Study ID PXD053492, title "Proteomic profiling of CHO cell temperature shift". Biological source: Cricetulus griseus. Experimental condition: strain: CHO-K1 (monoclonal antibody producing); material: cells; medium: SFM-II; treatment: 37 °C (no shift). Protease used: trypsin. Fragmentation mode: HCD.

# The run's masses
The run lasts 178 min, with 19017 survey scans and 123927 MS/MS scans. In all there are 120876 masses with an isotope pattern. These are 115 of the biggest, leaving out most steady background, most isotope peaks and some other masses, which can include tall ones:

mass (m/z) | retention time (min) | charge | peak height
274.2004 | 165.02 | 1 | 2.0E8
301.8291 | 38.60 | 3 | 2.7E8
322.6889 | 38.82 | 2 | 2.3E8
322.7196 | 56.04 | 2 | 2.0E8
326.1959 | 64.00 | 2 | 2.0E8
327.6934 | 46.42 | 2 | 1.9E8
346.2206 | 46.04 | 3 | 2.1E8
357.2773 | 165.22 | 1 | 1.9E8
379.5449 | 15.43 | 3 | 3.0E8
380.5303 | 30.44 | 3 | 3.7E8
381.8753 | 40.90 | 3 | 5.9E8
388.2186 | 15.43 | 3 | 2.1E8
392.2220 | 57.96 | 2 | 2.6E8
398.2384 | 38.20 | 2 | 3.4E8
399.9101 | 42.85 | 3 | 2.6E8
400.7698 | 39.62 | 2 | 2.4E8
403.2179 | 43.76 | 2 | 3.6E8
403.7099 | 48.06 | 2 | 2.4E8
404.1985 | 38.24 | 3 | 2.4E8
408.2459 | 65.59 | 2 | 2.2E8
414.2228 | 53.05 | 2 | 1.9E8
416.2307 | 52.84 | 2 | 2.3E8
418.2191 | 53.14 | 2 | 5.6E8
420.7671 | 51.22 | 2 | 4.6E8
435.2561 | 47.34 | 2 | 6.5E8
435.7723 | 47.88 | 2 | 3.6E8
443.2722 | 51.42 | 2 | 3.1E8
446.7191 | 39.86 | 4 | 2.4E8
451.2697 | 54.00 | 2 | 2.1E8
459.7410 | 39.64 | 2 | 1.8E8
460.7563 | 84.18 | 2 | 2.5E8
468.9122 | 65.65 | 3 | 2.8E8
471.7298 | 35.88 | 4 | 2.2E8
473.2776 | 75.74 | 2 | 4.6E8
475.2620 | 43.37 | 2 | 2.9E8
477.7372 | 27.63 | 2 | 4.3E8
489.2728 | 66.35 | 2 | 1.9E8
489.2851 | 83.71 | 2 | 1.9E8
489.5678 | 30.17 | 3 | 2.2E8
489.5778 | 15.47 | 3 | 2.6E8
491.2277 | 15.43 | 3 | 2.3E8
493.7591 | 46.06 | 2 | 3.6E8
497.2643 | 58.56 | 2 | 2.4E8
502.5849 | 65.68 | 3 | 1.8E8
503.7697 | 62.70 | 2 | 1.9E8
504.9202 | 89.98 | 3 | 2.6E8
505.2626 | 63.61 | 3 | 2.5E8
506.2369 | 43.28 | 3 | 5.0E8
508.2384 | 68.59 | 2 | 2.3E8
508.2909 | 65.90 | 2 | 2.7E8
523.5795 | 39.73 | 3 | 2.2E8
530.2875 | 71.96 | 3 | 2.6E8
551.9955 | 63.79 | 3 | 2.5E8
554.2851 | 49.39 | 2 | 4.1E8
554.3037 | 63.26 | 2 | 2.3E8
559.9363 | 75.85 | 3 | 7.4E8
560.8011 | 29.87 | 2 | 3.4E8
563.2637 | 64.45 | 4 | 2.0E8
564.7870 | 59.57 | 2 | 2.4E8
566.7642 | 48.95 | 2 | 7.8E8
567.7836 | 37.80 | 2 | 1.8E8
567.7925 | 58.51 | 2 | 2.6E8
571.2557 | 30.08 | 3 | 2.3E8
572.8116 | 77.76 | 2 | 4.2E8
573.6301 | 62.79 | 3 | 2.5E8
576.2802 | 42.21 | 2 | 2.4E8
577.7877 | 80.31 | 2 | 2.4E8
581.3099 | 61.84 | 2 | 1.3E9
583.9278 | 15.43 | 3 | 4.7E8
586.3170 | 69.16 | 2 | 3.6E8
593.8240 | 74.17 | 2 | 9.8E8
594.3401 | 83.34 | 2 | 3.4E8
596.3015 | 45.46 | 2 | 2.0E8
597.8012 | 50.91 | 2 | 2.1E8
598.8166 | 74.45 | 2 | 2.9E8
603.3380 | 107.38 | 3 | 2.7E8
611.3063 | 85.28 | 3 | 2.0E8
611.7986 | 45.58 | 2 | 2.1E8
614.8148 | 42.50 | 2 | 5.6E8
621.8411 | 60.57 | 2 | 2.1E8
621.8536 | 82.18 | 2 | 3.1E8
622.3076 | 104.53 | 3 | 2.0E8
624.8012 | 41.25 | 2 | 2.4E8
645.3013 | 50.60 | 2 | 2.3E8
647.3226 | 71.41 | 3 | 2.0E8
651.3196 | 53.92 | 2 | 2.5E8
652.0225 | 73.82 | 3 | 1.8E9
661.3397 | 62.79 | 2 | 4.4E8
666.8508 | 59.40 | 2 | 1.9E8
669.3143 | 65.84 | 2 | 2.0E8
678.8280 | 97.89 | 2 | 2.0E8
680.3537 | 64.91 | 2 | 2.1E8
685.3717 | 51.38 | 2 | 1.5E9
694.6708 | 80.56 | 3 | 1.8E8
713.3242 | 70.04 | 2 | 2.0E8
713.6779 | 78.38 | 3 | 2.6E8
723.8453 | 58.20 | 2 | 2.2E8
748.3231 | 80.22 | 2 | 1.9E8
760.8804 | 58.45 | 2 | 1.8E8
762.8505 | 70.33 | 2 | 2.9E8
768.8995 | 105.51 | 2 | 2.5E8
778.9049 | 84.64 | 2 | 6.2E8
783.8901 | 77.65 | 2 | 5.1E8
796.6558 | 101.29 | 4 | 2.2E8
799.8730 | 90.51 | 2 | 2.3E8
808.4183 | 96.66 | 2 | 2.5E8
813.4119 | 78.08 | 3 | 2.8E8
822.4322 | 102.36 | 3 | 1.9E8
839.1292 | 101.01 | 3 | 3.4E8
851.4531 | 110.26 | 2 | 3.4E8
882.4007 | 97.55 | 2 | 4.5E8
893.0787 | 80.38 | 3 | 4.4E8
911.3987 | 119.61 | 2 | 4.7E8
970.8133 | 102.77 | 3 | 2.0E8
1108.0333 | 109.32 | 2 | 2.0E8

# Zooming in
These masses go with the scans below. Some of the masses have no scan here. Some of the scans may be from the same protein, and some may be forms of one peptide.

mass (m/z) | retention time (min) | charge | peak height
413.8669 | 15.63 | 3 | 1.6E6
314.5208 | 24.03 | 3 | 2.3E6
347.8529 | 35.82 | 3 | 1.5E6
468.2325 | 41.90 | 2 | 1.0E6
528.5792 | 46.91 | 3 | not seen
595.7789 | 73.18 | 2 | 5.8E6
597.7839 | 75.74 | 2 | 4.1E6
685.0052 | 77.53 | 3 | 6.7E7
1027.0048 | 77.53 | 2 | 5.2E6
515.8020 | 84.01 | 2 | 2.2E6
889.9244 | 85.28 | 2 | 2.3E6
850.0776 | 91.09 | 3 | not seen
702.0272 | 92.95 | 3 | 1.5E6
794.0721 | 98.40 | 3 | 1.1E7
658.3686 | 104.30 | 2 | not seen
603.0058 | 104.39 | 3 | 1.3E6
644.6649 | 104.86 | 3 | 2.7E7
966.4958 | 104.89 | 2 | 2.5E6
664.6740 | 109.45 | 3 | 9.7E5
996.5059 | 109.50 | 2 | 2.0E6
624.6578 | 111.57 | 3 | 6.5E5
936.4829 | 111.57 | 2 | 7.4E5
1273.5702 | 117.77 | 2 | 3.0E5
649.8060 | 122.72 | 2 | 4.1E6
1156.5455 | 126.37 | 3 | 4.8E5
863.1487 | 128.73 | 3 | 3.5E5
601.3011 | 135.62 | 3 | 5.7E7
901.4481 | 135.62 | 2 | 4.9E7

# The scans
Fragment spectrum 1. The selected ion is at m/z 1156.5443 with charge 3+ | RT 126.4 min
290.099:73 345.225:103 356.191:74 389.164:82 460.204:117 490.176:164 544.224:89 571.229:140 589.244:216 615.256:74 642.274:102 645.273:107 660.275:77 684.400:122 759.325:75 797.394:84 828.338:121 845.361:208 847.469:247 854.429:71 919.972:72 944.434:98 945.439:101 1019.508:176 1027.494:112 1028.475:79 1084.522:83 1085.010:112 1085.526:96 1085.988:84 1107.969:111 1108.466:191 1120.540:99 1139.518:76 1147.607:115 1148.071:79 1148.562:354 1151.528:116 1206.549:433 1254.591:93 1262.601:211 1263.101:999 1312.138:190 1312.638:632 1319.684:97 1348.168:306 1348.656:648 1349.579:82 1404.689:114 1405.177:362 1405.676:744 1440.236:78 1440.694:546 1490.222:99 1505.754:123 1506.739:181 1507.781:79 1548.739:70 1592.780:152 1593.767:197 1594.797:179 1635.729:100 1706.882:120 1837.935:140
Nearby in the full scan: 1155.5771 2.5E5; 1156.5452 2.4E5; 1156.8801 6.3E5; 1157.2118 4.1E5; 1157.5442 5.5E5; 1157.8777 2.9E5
Identified fragments: internal SSD (290.10), y3 (345.23), internal VANA (356.19), internal SSDV (389.16), b5 (490.18), b6-H2O (571.23), b6 (589.24), b7-H2O (642.27), b7 (660.28), y6 (684.40), b9-NH3 (828.34), b9 (845.36), y7 (847.47), b10 (944.43), b10 isotope (945.44), y9 (1019.51), y20 2+ (1084.52), y10 (1147.61), y22 2+ (1148.56), y24 2+ (1262.60), y25 2+ (1312.14), y12 (1319.68), y27 2+ (1404.69), y14 (1505.75), y15 (1592.78)
Possible peptides:
1. AESSDVANAVLDGADCIMLSGETAKGDYPLEAVR (good)

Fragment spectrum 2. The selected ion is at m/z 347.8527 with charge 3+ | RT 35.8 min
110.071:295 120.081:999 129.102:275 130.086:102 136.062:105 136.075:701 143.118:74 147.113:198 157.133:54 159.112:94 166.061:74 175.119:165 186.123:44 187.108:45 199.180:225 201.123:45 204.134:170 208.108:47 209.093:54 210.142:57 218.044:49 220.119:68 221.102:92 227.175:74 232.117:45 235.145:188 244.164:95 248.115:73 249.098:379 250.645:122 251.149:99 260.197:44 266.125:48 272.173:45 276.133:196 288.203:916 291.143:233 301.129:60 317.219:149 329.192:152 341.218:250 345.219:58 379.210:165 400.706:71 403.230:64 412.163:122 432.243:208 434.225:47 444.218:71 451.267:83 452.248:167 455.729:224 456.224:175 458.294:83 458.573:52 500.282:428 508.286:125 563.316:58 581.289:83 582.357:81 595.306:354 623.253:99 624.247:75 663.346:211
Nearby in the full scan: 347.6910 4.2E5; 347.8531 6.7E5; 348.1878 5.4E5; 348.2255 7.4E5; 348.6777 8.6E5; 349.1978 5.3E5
Identified fragments: imm(H) (110.07), imm(Y) (136.08), y1 (175.12), y4 2+ (250.65), y2 (288.20), b3 (379.21), y6 2+ (400.71), y3 (403.23), b7 2+ (434.23), y7-H2O 2+ (455.73), y7-NH3 2+ (456.22), y4 (500.28), y5 (663.35)
Possible peptides:
1. IQHYPDIR (firm)

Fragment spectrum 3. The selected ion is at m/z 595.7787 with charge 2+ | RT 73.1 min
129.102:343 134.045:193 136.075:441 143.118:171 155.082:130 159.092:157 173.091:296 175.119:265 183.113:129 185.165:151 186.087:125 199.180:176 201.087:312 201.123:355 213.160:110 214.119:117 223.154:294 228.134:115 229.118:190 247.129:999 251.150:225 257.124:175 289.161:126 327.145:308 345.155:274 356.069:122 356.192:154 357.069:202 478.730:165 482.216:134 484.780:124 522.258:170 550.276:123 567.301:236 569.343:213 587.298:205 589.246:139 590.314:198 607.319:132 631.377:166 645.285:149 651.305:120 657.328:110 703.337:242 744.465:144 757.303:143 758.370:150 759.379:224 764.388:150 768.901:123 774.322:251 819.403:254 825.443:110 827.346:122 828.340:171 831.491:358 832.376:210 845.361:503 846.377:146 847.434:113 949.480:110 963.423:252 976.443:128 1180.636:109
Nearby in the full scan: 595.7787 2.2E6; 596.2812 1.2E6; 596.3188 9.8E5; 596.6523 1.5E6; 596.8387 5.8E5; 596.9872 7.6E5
Identified fragments: y1 (134.05), a2 (173.09), b2 (201.09), y2-H2O (229.12), y2 (247.13), internal ANA (257.12), internal VANA (356.19), b6 (589.25), b8-NH3 (757.30), b8 (774.32), b9-H2O (827.35), b9-NH3 (828.34), b9 (845.36)
Possible peptides:
1. AESSDVANAVLD (firm)

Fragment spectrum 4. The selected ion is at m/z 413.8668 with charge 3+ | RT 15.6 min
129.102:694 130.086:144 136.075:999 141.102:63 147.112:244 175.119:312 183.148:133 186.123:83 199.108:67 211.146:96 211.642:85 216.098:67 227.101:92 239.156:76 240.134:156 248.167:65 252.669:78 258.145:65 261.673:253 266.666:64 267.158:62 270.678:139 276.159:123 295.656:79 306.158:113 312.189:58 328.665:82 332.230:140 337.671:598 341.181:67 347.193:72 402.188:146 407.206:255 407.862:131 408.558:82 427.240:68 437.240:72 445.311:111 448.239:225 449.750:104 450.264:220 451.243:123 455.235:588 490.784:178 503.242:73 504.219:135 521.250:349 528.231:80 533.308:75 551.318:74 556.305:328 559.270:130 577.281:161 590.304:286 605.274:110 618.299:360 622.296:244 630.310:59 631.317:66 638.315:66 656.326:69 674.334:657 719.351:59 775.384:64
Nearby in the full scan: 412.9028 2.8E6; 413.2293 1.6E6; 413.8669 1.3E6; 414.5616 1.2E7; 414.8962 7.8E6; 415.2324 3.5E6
Identified fragments: imm(Y) (136.08), y1 (175.12), y2 (306.16), y3 (407.21), precursor-H2O 3+ (407.86), a5 (427.24), b5 (455.24), y4-H2O (503.24), y4-NH3 (504.22), y4 (521.25), a6 (590.30), y5-NH3 (605.27), b6 (618.30), y5 (622.30), b7 (719.35)
Possible peptides:
1. RPGSGYTNTMR (firm)

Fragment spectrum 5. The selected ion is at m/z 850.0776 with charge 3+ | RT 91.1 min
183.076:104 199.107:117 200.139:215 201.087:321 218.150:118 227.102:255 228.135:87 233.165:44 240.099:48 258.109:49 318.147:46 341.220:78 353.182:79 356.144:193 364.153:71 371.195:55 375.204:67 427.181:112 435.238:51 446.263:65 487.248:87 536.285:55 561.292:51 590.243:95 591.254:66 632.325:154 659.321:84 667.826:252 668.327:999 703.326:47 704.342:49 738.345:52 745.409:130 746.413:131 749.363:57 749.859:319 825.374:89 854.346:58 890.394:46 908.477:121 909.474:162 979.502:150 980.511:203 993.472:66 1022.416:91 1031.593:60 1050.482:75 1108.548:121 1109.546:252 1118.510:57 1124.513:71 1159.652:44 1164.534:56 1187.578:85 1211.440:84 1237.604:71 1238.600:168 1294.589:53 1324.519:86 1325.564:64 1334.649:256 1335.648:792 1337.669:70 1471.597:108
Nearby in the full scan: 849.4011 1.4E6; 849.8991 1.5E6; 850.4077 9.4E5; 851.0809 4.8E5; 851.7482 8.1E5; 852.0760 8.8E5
Identified fragments: b2-H2O (240.10), b2 (258.11), b3-H2O (353.18), b3 (371.20), y3 (435.24), y4 (536.29), y6 (738.35), y7 (825.37), y9 (993.47), y10 (1050.48), y11 (1164.53)
Possible peptides:
1. EQLVTQLQWQENGPASSDTPYR via the M+1 peak (good)

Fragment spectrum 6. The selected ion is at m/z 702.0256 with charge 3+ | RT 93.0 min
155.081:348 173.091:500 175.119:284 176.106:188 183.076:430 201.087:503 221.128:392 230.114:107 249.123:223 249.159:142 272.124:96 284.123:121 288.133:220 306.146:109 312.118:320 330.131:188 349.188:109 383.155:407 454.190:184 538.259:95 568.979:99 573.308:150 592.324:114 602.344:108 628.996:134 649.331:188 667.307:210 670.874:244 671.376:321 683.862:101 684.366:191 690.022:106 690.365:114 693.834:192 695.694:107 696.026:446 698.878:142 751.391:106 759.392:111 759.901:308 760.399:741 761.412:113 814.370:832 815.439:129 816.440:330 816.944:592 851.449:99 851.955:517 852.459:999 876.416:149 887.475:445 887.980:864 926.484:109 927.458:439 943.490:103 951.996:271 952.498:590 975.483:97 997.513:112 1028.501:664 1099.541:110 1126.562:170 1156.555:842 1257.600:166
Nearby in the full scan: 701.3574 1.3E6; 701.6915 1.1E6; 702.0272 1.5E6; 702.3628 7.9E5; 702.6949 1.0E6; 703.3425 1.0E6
Identified fragments: no assignments
Possible peptides: no peptide assigned

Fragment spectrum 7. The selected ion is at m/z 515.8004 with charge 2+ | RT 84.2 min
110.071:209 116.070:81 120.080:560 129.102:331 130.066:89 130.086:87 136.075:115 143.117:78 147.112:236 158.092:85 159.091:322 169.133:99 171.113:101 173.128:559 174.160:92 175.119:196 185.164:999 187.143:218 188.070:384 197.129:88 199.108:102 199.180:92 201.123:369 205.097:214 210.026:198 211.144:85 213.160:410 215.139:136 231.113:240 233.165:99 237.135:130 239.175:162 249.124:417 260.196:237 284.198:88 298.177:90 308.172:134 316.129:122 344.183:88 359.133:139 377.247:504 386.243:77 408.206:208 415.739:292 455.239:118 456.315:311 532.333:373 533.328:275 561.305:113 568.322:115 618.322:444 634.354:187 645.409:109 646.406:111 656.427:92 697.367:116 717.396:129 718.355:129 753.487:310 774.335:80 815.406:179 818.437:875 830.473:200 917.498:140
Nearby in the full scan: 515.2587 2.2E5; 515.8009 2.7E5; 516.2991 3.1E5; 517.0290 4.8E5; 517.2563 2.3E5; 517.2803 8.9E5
Identified fragments: y1-H2O (129.10), y1-NH3 (130.09), y1 (147.11), imm(W) (159.09), a2 (185.16), b2 (213.16), y2 (260.20), internal GWD (359.13), y4 (561.31), y5 (618.32), y6 (717.40), y7 (818.44), y8 (917.50)
Possible peptides:
1. LVTVGWDLK (firm)

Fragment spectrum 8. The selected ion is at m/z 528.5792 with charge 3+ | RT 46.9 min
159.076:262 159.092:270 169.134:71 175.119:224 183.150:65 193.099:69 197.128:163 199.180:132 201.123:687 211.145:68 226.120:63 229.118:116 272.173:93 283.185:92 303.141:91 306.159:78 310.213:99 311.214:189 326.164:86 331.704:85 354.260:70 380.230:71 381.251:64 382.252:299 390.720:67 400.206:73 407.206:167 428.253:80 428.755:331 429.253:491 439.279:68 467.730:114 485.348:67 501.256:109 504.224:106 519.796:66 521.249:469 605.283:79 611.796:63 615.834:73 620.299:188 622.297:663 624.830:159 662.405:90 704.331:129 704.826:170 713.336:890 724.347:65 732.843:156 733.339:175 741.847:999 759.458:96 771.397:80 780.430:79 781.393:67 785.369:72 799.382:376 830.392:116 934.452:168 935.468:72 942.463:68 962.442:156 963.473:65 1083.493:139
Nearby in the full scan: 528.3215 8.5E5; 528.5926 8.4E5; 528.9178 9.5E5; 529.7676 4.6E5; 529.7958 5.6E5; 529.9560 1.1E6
Against scan 4, the neutral mass is about 344.14 Da heavier. The peaks in common include scan 4's y1, y2, y3, y4 and y5. Moved by the same mass: that scan's b5 to 799.38 (b8 here), b6 to 962.44 (b9 here).
Identified fragments: b2 (159.08), imm(W) (159.09), y1 (175.12), y5-NH3 2+ (303.14), y2 (306.16), internal GWR (400.21), y3 (407.21), b4 (501.26), y4-NH3 (504.22), y4 (521.25), y11 2+ (620.30), y5 (622.30), y12-H2O 2+ (704.33), y12-NH3 2+ (704.83), y12 2+ (713.34), b7-H2O (724.35), y13-H2O 2+ (732.84), y13-NH3 2+ (733.34), y13 2+ (741.85), b8 (799.38), a9 (934.45), b9 (962.44), y10 (1083.49)
Possible peptides:
1. TGWRPGSGYTNTMR (firm)

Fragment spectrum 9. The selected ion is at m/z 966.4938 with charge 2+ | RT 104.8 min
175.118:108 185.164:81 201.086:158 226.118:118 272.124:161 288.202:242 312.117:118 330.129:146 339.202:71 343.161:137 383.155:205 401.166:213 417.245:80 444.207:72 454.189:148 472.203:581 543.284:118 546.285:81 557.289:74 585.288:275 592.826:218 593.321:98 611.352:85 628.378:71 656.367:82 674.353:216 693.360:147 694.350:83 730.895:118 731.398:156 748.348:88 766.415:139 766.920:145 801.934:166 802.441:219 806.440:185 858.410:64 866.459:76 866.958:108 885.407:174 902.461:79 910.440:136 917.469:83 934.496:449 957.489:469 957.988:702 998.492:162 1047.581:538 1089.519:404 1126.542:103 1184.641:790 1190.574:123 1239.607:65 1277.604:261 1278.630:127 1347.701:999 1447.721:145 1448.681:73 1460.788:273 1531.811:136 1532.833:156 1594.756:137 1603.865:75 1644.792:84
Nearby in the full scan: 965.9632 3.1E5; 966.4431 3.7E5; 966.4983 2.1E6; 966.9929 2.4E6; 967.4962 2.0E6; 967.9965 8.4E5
Identified fragments: y1 (175.12), b2 (201.09), internal AEA (272.12), y2 (288.20), b3-H2O (312.12), b3 (330.13), internal AEAA (343.16), b4-H2O (383.16), b4 (401.17), y3 (417.25), a5 (444.21), b5-H2O (454.19), b5 (472.20), y4 (546.29), a6 (557.29), b6 (585.29), y9 2+ (592.83), y10 2+ (674.35), y5 (693.36), y11 2+ (730.90), y11 2+ isotope (731.40), b7 (748.35), y12 2+ (766.42), y12 2+ isotope (766.92), y13 2+ (801.93), y13 2+ isotope (802.44), y6 (806.44), y14 2+ (866.46), y14 2+ isotope (866.96), b8 (885.41), y7-NH3 (917.47), y7 (934.50), precursor-H2O 2+ (957.49), precursor-NH3 2+ (957.99), b9 (998.49), y8 (1047.58), b10 (1126.54), y9 (1184.64), y10 (1347.70), y11 (1460.79), y12 (1531.81), b14 (1644.79)
Possible peptides:
1. EAEAAIYHLQLFEELR (firm)
Probably mixed in: LPQFGISTPGSDLDMNIK [z=2] - b3 (339.20), y10 (1089.52), y11 (1190.57), y12 (1277.60)

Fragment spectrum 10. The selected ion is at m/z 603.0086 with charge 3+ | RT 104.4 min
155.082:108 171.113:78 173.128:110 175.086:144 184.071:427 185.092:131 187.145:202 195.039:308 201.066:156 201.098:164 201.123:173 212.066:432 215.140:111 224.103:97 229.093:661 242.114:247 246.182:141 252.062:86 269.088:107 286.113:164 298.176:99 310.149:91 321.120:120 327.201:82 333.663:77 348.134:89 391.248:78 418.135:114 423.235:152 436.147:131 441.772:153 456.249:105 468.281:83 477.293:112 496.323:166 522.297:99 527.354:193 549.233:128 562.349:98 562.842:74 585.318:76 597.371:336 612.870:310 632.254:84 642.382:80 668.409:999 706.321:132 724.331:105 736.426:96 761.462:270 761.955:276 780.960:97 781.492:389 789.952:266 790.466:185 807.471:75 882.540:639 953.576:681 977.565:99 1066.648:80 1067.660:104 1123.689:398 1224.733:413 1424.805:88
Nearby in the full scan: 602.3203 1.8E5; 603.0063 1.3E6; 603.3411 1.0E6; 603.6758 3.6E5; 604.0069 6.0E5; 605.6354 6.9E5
Identified fragments: internal GP (155.08), internal GL (171.11), internal SL-CO (173.13), internal PS (185.09), internal LT-CO (187.15), a2 (201.10), internal SL (201.12), b2-NH3 (212.07), internal LT (215.14), internal GPS-H2O (224.10), b2 (229.09), internal GPS (242.11), y2 (246.18), b3-NH3 (269.09), b3 (286.11), internal PSL (298.18), internal ATH (310.15), y7 2+ (391.25), internal IATH (423.24), y8 2+ (441.77), internal PSLTG (456.25), y9-H2O 2+ (468.28), y9 2+ (477.29), y4 (496.32), y11 2+ (562.35), y5 (597.37), y12 2+ (612.87), y6 (668.41), b8-NH3 (724.33), y15 2+ (761.46), y16-H2O 2+ (780.96), y7 (781.49), y16 2+ (789.95), y8 (882.54), y9 (953.58), y10 (1066.65), y10 isotope (1067.66), y11 (1123.69), y12 (1224.73)
Possible peptides:
1. NNGPSLTGLATIATHLVK (tentative)
2. NNGPSITGLATIATHLVK (speculative)

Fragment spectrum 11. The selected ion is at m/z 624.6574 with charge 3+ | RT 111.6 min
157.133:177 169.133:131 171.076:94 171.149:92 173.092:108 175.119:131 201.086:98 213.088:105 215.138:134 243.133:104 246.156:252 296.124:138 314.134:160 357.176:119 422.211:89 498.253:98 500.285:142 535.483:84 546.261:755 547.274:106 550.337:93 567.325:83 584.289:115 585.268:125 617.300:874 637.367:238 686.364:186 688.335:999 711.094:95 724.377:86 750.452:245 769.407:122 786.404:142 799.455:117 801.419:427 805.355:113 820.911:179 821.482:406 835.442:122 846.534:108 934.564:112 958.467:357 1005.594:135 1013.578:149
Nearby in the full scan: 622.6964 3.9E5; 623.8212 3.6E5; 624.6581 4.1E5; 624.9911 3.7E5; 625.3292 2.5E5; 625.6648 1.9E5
Identified fragments: b2 (173.09), y1 (175.12), y2 (246.16), internal LAGD (357.18), y5 (546.26), b6-H2O (584.29), b6-NH3 (585.27), y6 (617.30), y7 (688.34), y8 (801.42), b10 (958.47)
Possible peptides:
1. ATMNLALAGDILAAGQDAR (firm)

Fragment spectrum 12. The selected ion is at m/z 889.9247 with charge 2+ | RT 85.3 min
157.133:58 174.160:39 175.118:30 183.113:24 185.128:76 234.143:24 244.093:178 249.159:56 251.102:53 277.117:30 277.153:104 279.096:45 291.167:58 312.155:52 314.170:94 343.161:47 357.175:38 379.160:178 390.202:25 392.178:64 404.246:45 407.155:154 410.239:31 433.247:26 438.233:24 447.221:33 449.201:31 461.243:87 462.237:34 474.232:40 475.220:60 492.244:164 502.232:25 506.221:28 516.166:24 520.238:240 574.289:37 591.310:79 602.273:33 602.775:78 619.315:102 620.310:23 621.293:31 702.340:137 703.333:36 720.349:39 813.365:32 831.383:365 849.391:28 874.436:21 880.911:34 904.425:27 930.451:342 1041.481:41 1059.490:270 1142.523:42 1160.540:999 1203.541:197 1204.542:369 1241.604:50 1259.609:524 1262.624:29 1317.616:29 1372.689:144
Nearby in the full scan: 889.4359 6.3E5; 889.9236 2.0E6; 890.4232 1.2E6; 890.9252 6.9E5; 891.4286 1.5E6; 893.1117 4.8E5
Identified fragments: y2 (234.14), b3 (244.09), internal YL-CO (249.16), internal DY-CO (251.10), internal YL (277.15), internal DY (279.10), y3 (291.17), a4 (379.16), internal DYL (392.18), y4 (404.25), b4 (407.16), a5 (492.24), b5-H2O (502.23), b5 (520.24), a6 (591.31), b6 (619.32), y8 (702.34), b7 (720.35), y9-H2O (813.37), y9 (831.38), b8 (849.39), precursor-H2O 2+ (880.91), y10 (930.45), y11-H2O (1041.48), y11 (1059.49), y12-H2O (1142.52), y12 (1160.54), y13-H2O (1241.60), y13 (1259.61), y14 (1372.69)
Possible peptides:
1. GADYLVTEVEN[-17.0265]GGSLGSK (fair)

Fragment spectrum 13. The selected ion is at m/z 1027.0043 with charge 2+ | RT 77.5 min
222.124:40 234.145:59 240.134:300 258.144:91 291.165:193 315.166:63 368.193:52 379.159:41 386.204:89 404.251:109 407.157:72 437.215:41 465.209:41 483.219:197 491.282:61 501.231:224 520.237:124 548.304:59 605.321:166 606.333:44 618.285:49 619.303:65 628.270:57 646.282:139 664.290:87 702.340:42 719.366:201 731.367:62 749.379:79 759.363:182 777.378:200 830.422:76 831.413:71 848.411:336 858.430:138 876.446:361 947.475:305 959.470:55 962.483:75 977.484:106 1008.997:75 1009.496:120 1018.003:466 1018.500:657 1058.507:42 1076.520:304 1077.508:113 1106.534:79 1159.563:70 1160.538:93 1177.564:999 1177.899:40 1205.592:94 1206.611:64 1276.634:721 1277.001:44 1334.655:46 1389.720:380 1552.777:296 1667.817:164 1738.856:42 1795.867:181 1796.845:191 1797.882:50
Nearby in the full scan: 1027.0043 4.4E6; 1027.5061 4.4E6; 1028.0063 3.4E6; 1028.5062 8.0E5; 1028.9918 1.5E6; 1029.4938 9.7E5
Identified fragments: y2 (234.15), b2-H2O (240.13), b2 (258.14), y3 (291.17), b3 (315.17), b4-H2O (368.19), b4 (386.20), y4 (404.25), internal GADY (407.16), b5-H2O (483.22), y5 (491.28), b5 (501.23), y6 (548.30), y7 (605.32), b6-H2O (646.28), b6 (664.29), y8-NH3 (702.34), y8 (719.37), a7 (749.38), b7-H2O (759.36), b7 (777.38), y9 (848.41), b8-H2O (858.43), b8 (876.45), y10 (947.48), b9-H2O (959.47), y19 2+ (962.48), b9 (977.48), precursor-H2O 2+ (1018.00), precursor-NH3 2+ (1018.50), y11-H2O (1058.51), y11 (1076.52), b10 (1106.53), y12-H2O (1159.56), y12-NH3 (1160.54), y12 (1177.56), b11 (1205.59), y13 (1276.63), b12 (1334.66), y14 (1389.72), y15 (1552.78), y16 (1667.82), y17 (1738.86), y18 (1795.87)
Possible peptides:
1. EKGADYLVTEVENGGSLGSK (firm)

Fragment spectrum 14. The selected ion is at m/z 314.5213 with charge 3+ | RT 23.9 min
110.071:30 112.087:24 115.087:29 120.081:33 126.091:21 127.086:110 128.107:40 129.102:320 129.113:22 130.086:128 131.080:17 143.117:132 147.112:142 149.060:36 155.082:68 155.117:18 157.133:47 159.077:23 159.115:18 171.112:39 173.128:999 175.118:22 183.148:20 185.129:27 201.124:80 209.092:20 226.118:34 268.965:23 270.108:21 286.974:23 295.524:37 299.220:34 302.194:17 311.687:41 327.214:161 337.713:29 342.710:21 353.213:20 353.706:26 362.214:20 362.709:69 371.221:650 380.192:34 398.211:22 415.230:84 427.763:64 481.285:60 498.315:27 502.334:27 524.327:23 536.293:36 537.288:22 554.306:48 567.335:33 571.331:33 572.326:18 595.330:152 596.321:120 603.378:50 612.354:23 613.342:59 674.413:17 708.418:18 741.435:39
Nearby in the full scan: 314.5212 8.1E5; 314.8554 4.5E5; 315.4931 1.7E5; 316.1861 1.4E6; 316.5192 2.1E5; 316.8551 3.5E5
Identified fragments: imm(R-NH3) (112.09), internal PG-CO (127.09), y1-H2O (129.10), imm(R) (129.11), y1-NH3 (130.09), y2 2+ (131.08), internal LG-CO (143.12), y1 (147.11), internal PG (155.08), internal LG (171.11), a2 (173.13), b2 (201.12), internal GLR (327.21), y6 2+ (342.71), b4-H2O (353.21), y7-NH3 2+ (362.71), y7 2+ (371.22), y4 (415.23), y8 2+ (427.76), y5-NH3 (554.31), y5 (571.33), y7 (741.44)
Possible peptides:
1. SLGLRPGNK (firm)

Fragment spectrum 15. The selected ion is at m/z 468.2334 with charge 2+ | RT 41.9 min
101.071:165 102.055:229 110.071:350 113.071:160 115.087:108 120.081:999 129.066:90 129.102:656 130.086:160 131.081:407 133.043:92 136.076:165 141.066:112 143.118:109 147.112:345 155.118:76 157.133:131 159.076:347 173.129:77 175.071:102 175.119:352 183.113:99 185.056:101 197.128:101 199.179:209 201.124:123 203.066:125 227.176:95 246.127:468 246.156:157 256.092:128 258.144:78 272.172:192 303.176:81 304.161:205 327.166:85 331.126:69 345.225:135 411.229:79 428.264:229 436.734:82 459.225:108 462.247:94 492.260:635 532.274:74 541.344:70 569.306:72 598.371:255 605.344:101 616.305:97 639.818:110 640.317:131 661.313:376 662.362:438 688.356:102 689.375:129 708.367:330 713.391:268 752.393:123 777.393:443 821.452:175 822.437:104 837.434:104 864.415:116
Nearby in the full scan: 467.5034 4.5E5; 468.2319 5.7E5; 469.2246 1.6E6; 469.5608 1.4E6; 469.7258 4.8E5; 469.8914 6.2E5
Identified fragments: a2 (131.08), b2-H2O (141.07), b2 (159.08), y1 (175.12), y2 (246.16), b3-H2O (256.09), y5 2+ (303.18), b4 (331.13), y3 (345.23), y4-CH4SO (428.26), precursor-H2O 2+ (459.23), y4 (492.26), y5-CH4SO (541.34), y6-CH4SO (598.37), y5 (605.34), y6 (662.36), y7-CH4SO (713.39), y7 (777.39)
Possible peptides:
1. ASDGIM[+15.9949]VAR (firm)

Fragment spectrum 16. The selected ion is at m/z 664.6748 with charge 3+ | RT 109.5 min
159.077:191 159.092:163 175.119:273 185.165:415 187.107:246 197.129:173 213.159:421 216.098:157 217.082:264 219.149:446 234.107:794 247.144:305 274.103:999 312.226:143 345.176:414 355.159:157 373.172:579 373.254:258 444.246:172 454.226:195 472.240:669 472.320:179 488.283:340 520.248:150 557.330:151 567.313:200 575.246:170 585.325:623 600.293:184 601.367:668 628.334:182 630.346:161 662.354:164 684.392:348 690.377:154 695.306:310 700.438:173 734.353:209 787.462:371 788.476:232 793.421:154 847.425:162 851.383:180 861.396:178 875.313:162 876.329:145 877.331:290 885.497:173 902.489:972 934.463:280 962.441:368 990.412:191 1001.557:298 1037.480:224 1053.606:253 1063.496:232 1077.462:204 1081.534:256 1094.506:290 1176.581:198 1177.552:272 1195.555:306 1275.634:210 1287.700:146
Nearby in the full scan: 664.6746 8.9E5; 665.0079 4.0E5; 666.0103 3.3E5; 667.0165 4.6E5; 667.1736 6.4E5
Identified fragments: b2 (159.08), imm(W) (159.09), y2-H2O (216.10), y2-NH3 (217.08), y2 (234.11), b3 (274.10), internal VVI (312.23), a4 (345.18), b4-H2O (355.16), b4 (373.17), a5 (444.25), b5-H2O (454.23), b5 (472.24), a6 (557.33), b6-H2O (567.31), b6 (585.33), b7 (684.39), y7 (695.31), y9 (1037.48), y10 (1094.51), y11-H2O (1177.55), y11 (1195.56)
Possible peptides:
1. TGDVVIVLTGWRPGSGYTN (firm)

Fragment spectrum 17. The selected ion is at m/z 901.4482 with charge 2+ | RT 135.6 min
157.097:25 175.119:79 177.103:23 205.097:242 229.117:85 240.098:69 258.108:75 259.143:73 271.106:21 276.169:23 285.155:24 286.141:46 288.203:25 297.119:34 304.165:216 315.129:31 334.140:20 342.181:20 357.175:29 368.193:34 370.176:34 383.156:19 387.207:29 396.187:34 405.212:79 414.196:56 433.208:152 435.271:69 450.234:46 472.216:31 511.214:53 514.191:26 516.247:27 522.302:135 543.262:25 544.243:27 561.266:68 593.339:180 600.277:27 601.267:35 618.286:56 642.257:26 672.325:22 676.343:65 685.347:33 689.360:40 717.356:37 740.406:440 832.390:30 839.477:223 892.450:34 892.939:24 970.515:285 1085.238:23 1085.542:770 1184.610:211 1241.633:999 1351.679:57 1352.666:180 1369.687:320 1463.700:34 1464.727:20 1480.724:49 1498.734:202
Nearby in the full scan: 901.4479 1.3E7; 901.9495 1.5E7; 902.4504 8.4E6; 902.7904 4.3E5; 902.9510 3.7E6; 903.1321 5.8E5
Identified fragments: internal GV (157.10), y1 (175.12), a2 (177.10), b2 (205.10), internal VE (229.12), internal EQ-H2O (240.10), internal EQ (258.11), a3 (276.17), internal QGV (285.16), internal GVE (286.14), y2 (288.20), internal EQG-H2O (297.12), b3 (304.17), internal EQG (315.13), internal VEQ (357.18), a4 (405.21), internal GVEQ (414.20), b4 (433.21), y3 (435.27), y4 (522.30), b5-NH3 (544.24), b5 (561.27), y5 (593.34), b6-H2O (600.28), b6-NH3 (601.27), b6 (618.29), y12-H2O 2+ (676.34), y12 2+ (685.35), a7 (689.36), b7 (717.36), y6 (740.41), y7 (839.48), precursor-H2O 2+ (892.45), precursor-NH3 2+ (892.94), y8 (970.52), y9 (1085.54), y10 (1184.61), y11 (1241.63), y12-H2O (1351.68), y12-NH3 (1352.67), y12 (1369.69), y13-H2O (1480.72), y13 (1498.73)
Possible peptides:
1. FGVEQGVDMVFASFIR (firm)

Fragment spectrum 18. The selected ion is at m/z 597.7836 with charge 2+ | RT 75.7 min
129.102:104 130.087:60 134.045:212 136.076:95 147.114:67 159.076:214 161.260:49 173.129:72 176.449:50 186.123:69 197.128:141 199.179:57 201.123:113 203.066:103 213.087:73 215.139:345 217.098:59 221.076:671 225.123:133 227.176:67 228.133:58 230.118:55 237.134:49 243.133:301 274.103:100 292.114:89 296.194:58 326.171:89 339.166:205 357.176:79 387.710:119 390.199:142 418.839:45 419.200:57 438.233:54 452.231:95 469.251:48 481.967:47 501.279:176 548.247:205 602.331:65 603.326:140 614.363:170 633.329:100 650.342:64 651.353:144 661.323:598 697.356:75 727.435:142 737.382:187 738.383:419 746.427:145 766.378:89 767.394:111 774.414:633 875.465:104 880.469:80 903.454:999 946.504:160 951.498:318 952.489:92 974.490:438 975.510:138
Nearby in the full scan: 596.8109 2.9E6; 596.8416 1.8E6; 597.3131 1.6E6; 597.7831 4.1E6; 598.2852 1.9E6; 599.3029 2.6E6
Identified fragments: y1 (134.05), internal AS (159.08), internal IL-CO (199.18), y2-H2O (203.07), internal EI-CO (215.14), y2 (221.08), internal EI-H2O (225.12), internal IL (227.18), internal EI (243.13), y3-H2O (274.10), y3 (292.11), b6 2+ (387.71), b3 (419.20), b7 2+ (452.23), b4 (548.25), a5 (633.33), b5 (661.32), b6 (774.41), a7 (875.47), b7 (903.45), b8 (974.49)
Possible peptides:
1. RFDEILEASD (firm)

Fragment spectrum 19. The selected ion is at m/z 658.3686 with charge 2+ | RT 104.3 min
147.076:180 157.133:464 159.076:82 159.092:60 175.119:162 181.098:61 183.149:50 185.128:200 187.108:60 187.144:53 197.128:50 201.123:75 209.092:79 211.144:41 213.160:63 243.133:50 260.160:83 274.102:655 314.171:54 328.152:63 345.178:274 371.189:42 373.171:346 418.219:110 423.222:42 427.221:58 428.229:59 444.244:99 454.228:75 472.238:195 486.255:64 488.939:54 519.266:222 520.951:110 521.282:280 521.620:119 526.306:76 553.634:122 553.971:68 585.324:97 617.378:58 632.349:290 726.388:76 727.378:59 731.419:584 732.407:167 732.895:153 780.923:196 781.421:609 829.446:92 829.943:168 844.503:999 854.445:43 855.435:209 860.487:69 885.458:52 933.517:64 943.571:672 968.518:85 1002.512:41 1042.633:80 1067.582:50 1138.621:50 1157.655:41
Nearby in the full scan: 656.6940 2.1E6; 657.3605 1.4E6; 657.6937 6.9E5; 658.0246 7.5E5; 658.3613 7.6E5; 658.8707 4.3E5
Against scan 16, the neutral mass is about 676.28 Da lighter. Shared peaks include that scan's b2, b3, b4, b5 and b6. Moved by the same mass: that scan's y10 to 418.22 (y3 here), y11 to 519.27 (y4 here).
Identified fragments: b2 (159.08), imm(W) (159.09), y1 (175.12), internal VI (213.16), b3 (274.10), internal DVV (314.17), a4 (345.18), internal GDVV (371.19), b4 (373.17), y3 (418.22), a5 (444.24), b5-H2O (454.23), b5 (472.24), y4 (519.27), b6 (585.32), y5 (632.35), y6 (731.42), y7 (844.50), y8 (943.57), y9 (1042.63), y10 (1157.66)
Possible peptides:
1. TGDVVIVLTGWR (firm)

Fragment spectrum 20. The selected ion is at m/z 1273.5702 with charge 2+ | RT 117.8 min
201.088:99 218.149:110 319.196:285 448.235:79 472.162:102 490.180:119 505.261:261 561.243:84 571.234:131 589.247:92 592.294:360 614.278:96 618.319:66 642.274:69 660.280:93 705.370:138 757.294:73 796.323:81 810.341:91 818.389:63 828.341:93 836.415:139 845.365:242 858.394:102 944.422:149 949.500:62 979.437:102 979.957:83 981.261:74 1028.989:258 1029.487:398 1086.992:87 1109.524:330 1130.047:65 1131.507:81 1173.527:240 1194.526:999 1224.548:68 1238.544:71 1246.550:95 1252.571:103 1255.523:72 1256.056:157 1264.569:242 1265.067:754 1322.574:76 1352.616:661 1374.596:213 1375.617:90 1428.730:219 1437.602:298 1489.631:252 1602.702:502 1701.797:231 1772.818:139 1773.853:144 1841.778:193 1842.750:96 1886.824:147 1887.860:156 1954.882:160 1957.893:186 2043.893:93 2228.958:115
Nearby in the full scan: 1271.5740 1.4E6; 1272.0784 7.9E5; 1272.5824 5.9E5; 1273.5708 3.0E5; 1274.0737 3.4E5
Compared with scan 1, this peptide measures about 921.49 Da lighter. The peaks in common include scan 1's b5, b6, b7, b9 and b10.
Identified fragments: b2 (201.09), y2 (218.15), y3 (319.20), y4 (448.24), b5-H2O (472.16), b5 (490.18), y5 (505.26), b6-H2O (571.23), b6 (589.25), y6 (592.29), b7-H2O (642.27), b7 (660.28), y7 (705.37), b8-NH3 (757.29), b9-NH3 (828.34), y8 (836.42), b9 (845.37), b10 (944.42), y9 (949.50), y19 2+ (979.44), y20 2+ (1028.99), y20 2+ isotope (1029.49), y10 (1109.52), y23 2+ (1173.53), b12 (1194.53), y11 (1224.55), precursor-H2O 2+ (1264.57), precursor-NH3 2+ (1265.07), b14 (1322.57), y13 (1352.62), b15 (1437.60), y14 (1489.63), y15 (1602.70), y16 (1701.80), y17 (1772.82), b18 (1841.78), y18 (1886.82), b19 (1954.88), y19 (1957.89)
Possible peptides:
1. AESSDVANAVLDGADC[+57.0215]IMLSGETAK, carrying a sodium ion in place of a proton (+21.982 Da) at an undetermined site (good)

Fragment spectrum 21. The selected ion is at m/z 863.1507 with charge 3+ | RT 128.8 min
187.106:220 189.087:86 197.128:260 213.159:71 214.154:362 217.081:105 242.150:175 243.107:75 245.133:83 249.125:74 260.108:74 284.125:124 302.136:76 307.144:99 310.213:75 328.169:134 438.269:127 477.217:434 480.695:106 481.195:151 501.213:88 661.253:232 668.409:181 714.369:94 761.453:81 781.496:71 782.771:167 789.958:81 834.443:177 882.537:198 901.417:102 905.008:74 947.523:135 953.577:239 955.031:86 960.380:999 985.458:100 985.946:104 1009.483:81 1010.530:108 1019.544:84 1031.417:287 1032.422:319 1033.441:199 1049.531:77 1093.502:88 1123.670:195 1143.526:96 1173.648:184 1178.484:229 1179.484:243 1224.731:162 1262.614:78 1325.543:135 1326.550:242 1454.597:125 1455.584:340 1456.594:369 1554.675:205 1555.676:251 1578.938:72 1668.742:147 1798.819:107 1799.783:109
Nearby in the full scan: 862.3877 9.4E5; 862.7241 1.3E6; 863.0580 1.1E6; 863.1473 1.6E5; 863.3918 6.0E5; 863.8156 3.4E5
Identified fragments: a2 (214.15), b2 (242.15), internal IPV (310.21), b4 (438.27), y6 (668.41), y15 2+ (761.45), y7 (781.50), y23 3+ (782.77), y16 2+ (789.96), y8 (882.54), y9 (953.58), y19 2+ (955.03), y20-NH3 2+ (1010.53), b10-NH3 (1049.53), y11 (1123.67), y23 2+ (1173.65), y12 (1224.73), y16 (1578.94)
Possible peptides:
1. QIPVLQTNN[+0.9840]GPSLTGLATIATHLVK (fair)
2. QIPVLQTN[+0.9840]NGPSLTGLATIATHLVK (speculative)

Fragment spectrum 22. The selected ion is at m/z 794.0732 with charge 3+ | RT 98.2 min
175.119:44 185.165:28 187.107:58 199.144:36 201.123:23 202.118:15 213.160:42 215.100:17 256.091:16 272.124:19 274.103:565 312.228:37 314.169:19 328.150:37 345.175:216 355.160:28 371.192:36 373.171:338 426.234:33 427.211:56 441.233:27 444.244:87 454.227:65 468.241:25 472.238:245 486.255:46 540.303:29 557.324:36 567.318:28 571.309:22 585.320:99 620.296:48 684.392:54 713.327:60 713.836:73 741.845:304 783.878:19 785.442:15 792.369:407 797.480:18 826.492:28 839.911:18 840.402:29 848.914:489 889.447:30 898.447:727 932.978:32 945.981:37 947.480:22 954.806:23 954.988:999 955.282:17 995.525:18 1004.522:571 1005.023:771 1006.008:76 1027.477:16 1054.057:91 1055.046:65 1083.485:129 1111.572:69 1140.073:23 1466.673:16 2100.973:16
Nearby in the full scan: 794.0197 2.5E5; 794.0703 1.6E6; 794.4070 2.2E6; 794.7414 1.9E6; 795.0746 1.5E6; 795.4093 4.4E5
Against scan 16, the neutral mass is about 388.20 Da heavier. The peaks in common include scan 16's b3, b4, b5, b6 and b7. Moved by the same mass: that scan's y7 to 1083.49 (y10 here).
Identified fragments: y1 (175.12), internal VI-CO (185.17), internal DV-CO (187.11), internal VV (199.14), internal VI (213.16), internal DV (215.10), b3-H2O (256.09), internal GDV (272.12), b3 (274.10), internal VVI (312.23), internal DVV (314.17), a4 (345.18), b4-H2O (355.16), internal GDVV (371.19), b4 (373.17), a5 (444.24), b5-H2O (454.23), b5 (472.24), a6 (557.32), b6-H2O (567.32), b6 (585.32), y11 2+ (620.30), b7 (684.39), y13 2+ (741.85), y14 2+ (792.37), b8 (797.48), y15-H2O 2+ (839.91), y15-NH3 2+ (840.40), y15 2+ (848.91), y16-H2O 2+ (889.45), y16 2+ (898.45), y17-H2O 2+ (945.98), y17 2+ (954.99), y18-H2O 2+ (995.53), y18 2+ (1004.52), y18 2+ isotope (1005.02), y19 2+ (1054.06), y10 (1083.49), y20 2+ (1111.57), y21 2+ (1140.07)
Possible peptides:
1. TGDVVIVLTGWRPGSGYTNTMR (firm)

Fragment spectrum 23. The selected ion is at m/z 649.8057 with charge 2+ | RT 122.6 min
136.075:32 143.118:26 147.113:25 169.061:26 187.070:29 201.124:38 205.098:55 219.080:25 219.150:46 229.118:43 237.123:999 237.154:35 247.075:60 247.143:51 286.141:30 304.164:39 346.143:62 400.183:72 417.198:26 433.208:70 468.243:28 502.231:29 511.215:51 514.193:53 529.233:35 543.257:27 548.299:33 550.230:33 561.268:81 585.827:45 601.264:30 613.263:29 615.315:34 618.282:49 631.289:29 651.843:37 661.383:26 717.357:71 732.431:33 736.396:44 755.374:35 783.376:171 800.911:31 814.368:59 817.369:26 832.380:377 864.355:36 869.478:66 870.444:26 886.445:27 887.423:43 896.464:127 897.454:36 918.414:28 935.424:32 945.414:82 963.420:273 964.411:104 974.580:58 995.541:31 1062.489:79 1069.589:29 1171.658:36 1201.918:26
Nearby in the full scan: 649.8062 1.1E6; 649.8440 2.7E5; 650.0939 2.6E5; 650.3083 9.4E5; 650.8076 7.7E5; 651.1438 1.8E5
Compared with scan 17, this peptide measures about 503.29 Da lighter. The peaks in common include that scan's b2, b3, b4, b5, b6 and b7. Moved by the same mass: that scan's y6 to 237.12 (y2 here).
Identified fragments: internal VE-CO (201.12), b2 (205.10), internal DM-CO (219.08), internal VF-CO (219.15), internal VE (229.12), y2 (237.12), internal DM (247.08), internal VF (247.14), internal GVE (286.14), b3 (304.16), internal VDM (346.14), internal QGVD (400.18), b4 (433.21), b5-H2O (543.26), b5 (561.27), b6-NH3 (601.26), b6 (618.28), b7 (717.36), b8-H2O (814.37), b8 (832.38), a9 (935.42), b9-H2O (945.41), b9 (963.42), b10 (1062.49)
Possible peptides:
1. FGVEQGVDMVFA (firm)

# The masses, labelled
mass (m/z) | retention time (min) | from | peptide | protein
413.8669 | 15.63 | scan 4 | RPGSGYTNTMR | Pkm
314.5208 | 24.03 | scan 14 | SLGLRPGNK | EEF1E1
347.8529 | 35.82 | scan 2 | IQHYPDIR | EEF1E1
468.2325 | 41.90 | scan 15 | ASDGIM[+15.9949]VAR | Pkm
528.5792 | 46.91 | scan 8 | TGWRPGSGYTNTMR | Pkm
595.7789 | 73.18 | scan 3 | AESSDVANAVLD | Pkm
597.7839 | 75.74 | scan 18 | RFDEILEASD | Pkm
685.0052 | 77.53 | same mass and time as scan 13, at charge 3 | EKGADYLVTEVENGGSLGSK | Pkm
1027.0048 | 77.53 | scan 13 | EKGADYLVTEVENGGSLGSK | Pkm
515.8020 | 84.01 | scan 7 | LVTVGWDLK | Preb
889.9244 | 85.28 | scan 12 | GADYLVTEVEN[-17.0265]GGSLGSK (uncertain) | Pkm, if the peptide is right
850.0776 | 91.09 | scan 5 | EQLVTQLQWQENGPASSDTPYR via the M+1 peak | Preb
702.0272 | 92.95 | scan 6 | not assigned | -
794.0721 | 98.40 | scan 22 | TGDVVIVLTGWRPGSGYTNTMR | Pkm
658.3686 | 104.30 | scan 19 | TGDVVIVLTGWR | Pkm
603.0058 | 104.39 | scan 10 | NNGPSLTGLATIATHLVK (I or L uncertain) | EEF1E1
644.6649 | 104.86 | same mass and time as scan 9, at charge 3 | EAEAAIYHLQLFEELR | Pkm
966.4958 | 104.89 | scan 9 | EAEAAIYHLQLFEELR | Pkm
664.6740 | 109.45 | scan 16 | TGDVVIVLTGWRPGSGYTN | Pkm
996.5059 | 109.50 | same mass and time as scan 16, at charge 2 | TGDVVIVLTGWRPGSGYTN | Pkm
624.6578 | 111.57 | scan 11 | ATMNLALAGDILAAGQDAR | Preb
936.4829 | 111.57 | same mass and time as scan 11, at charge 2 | ATMNLALAGDILAAGQDAR | Preb
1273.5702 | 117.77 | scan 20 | AESSDVANAVLDGADC[+57.0215]IMLSGETAK and a sodium ion in place of a proton (+21.982 Da), position not fixed by the fragments | Pkm
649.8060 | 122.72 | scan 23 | FGVEQGVDMVFA | Pkm
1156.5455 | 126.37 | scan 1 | AESSDVANAVLDGADCIMLSGETAKGDYPLEAVR | Pkm
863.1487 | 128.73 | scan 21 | QIPVLQTNN[+0.9840]GPSLTGLATIATHLVK (site uncertain) | EEF1E1
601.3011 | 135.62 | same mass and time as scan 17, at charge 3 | FGVEQGVDMVFASFIR | Pkm
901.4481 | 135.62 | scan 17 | FGVEQGVDMVFASFIR | Pkm

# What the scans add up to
- Scans 1, 3, 4, 8, 9, 13, 15, 16, 17, 18, 19, 20, 22 and 23: 14 peptides of Pyruvate kinase (Pkm, A0A9J7K853). These scans cover residues 247-266, 291-306, 339-354, 403-436, 444-459 and 565-586 of its 591 residues. Scan 12 may belong here too.
- Scans 2, 10, 14 and 21: 4 peptides of Eukaryotic translation elongation factor 1 epsilon-1 (EEF1E1, P70102). These scans cover residues 13-21, 29-53 and 149-156 of its 174 residues.
- Scans 5, 7 and 11: 3 peptides of Prolactin regulatory element-binding protein (Preb, G3GXS8). These scans cover residues 71-89, 210-218 and 225-246 of its 417 residues.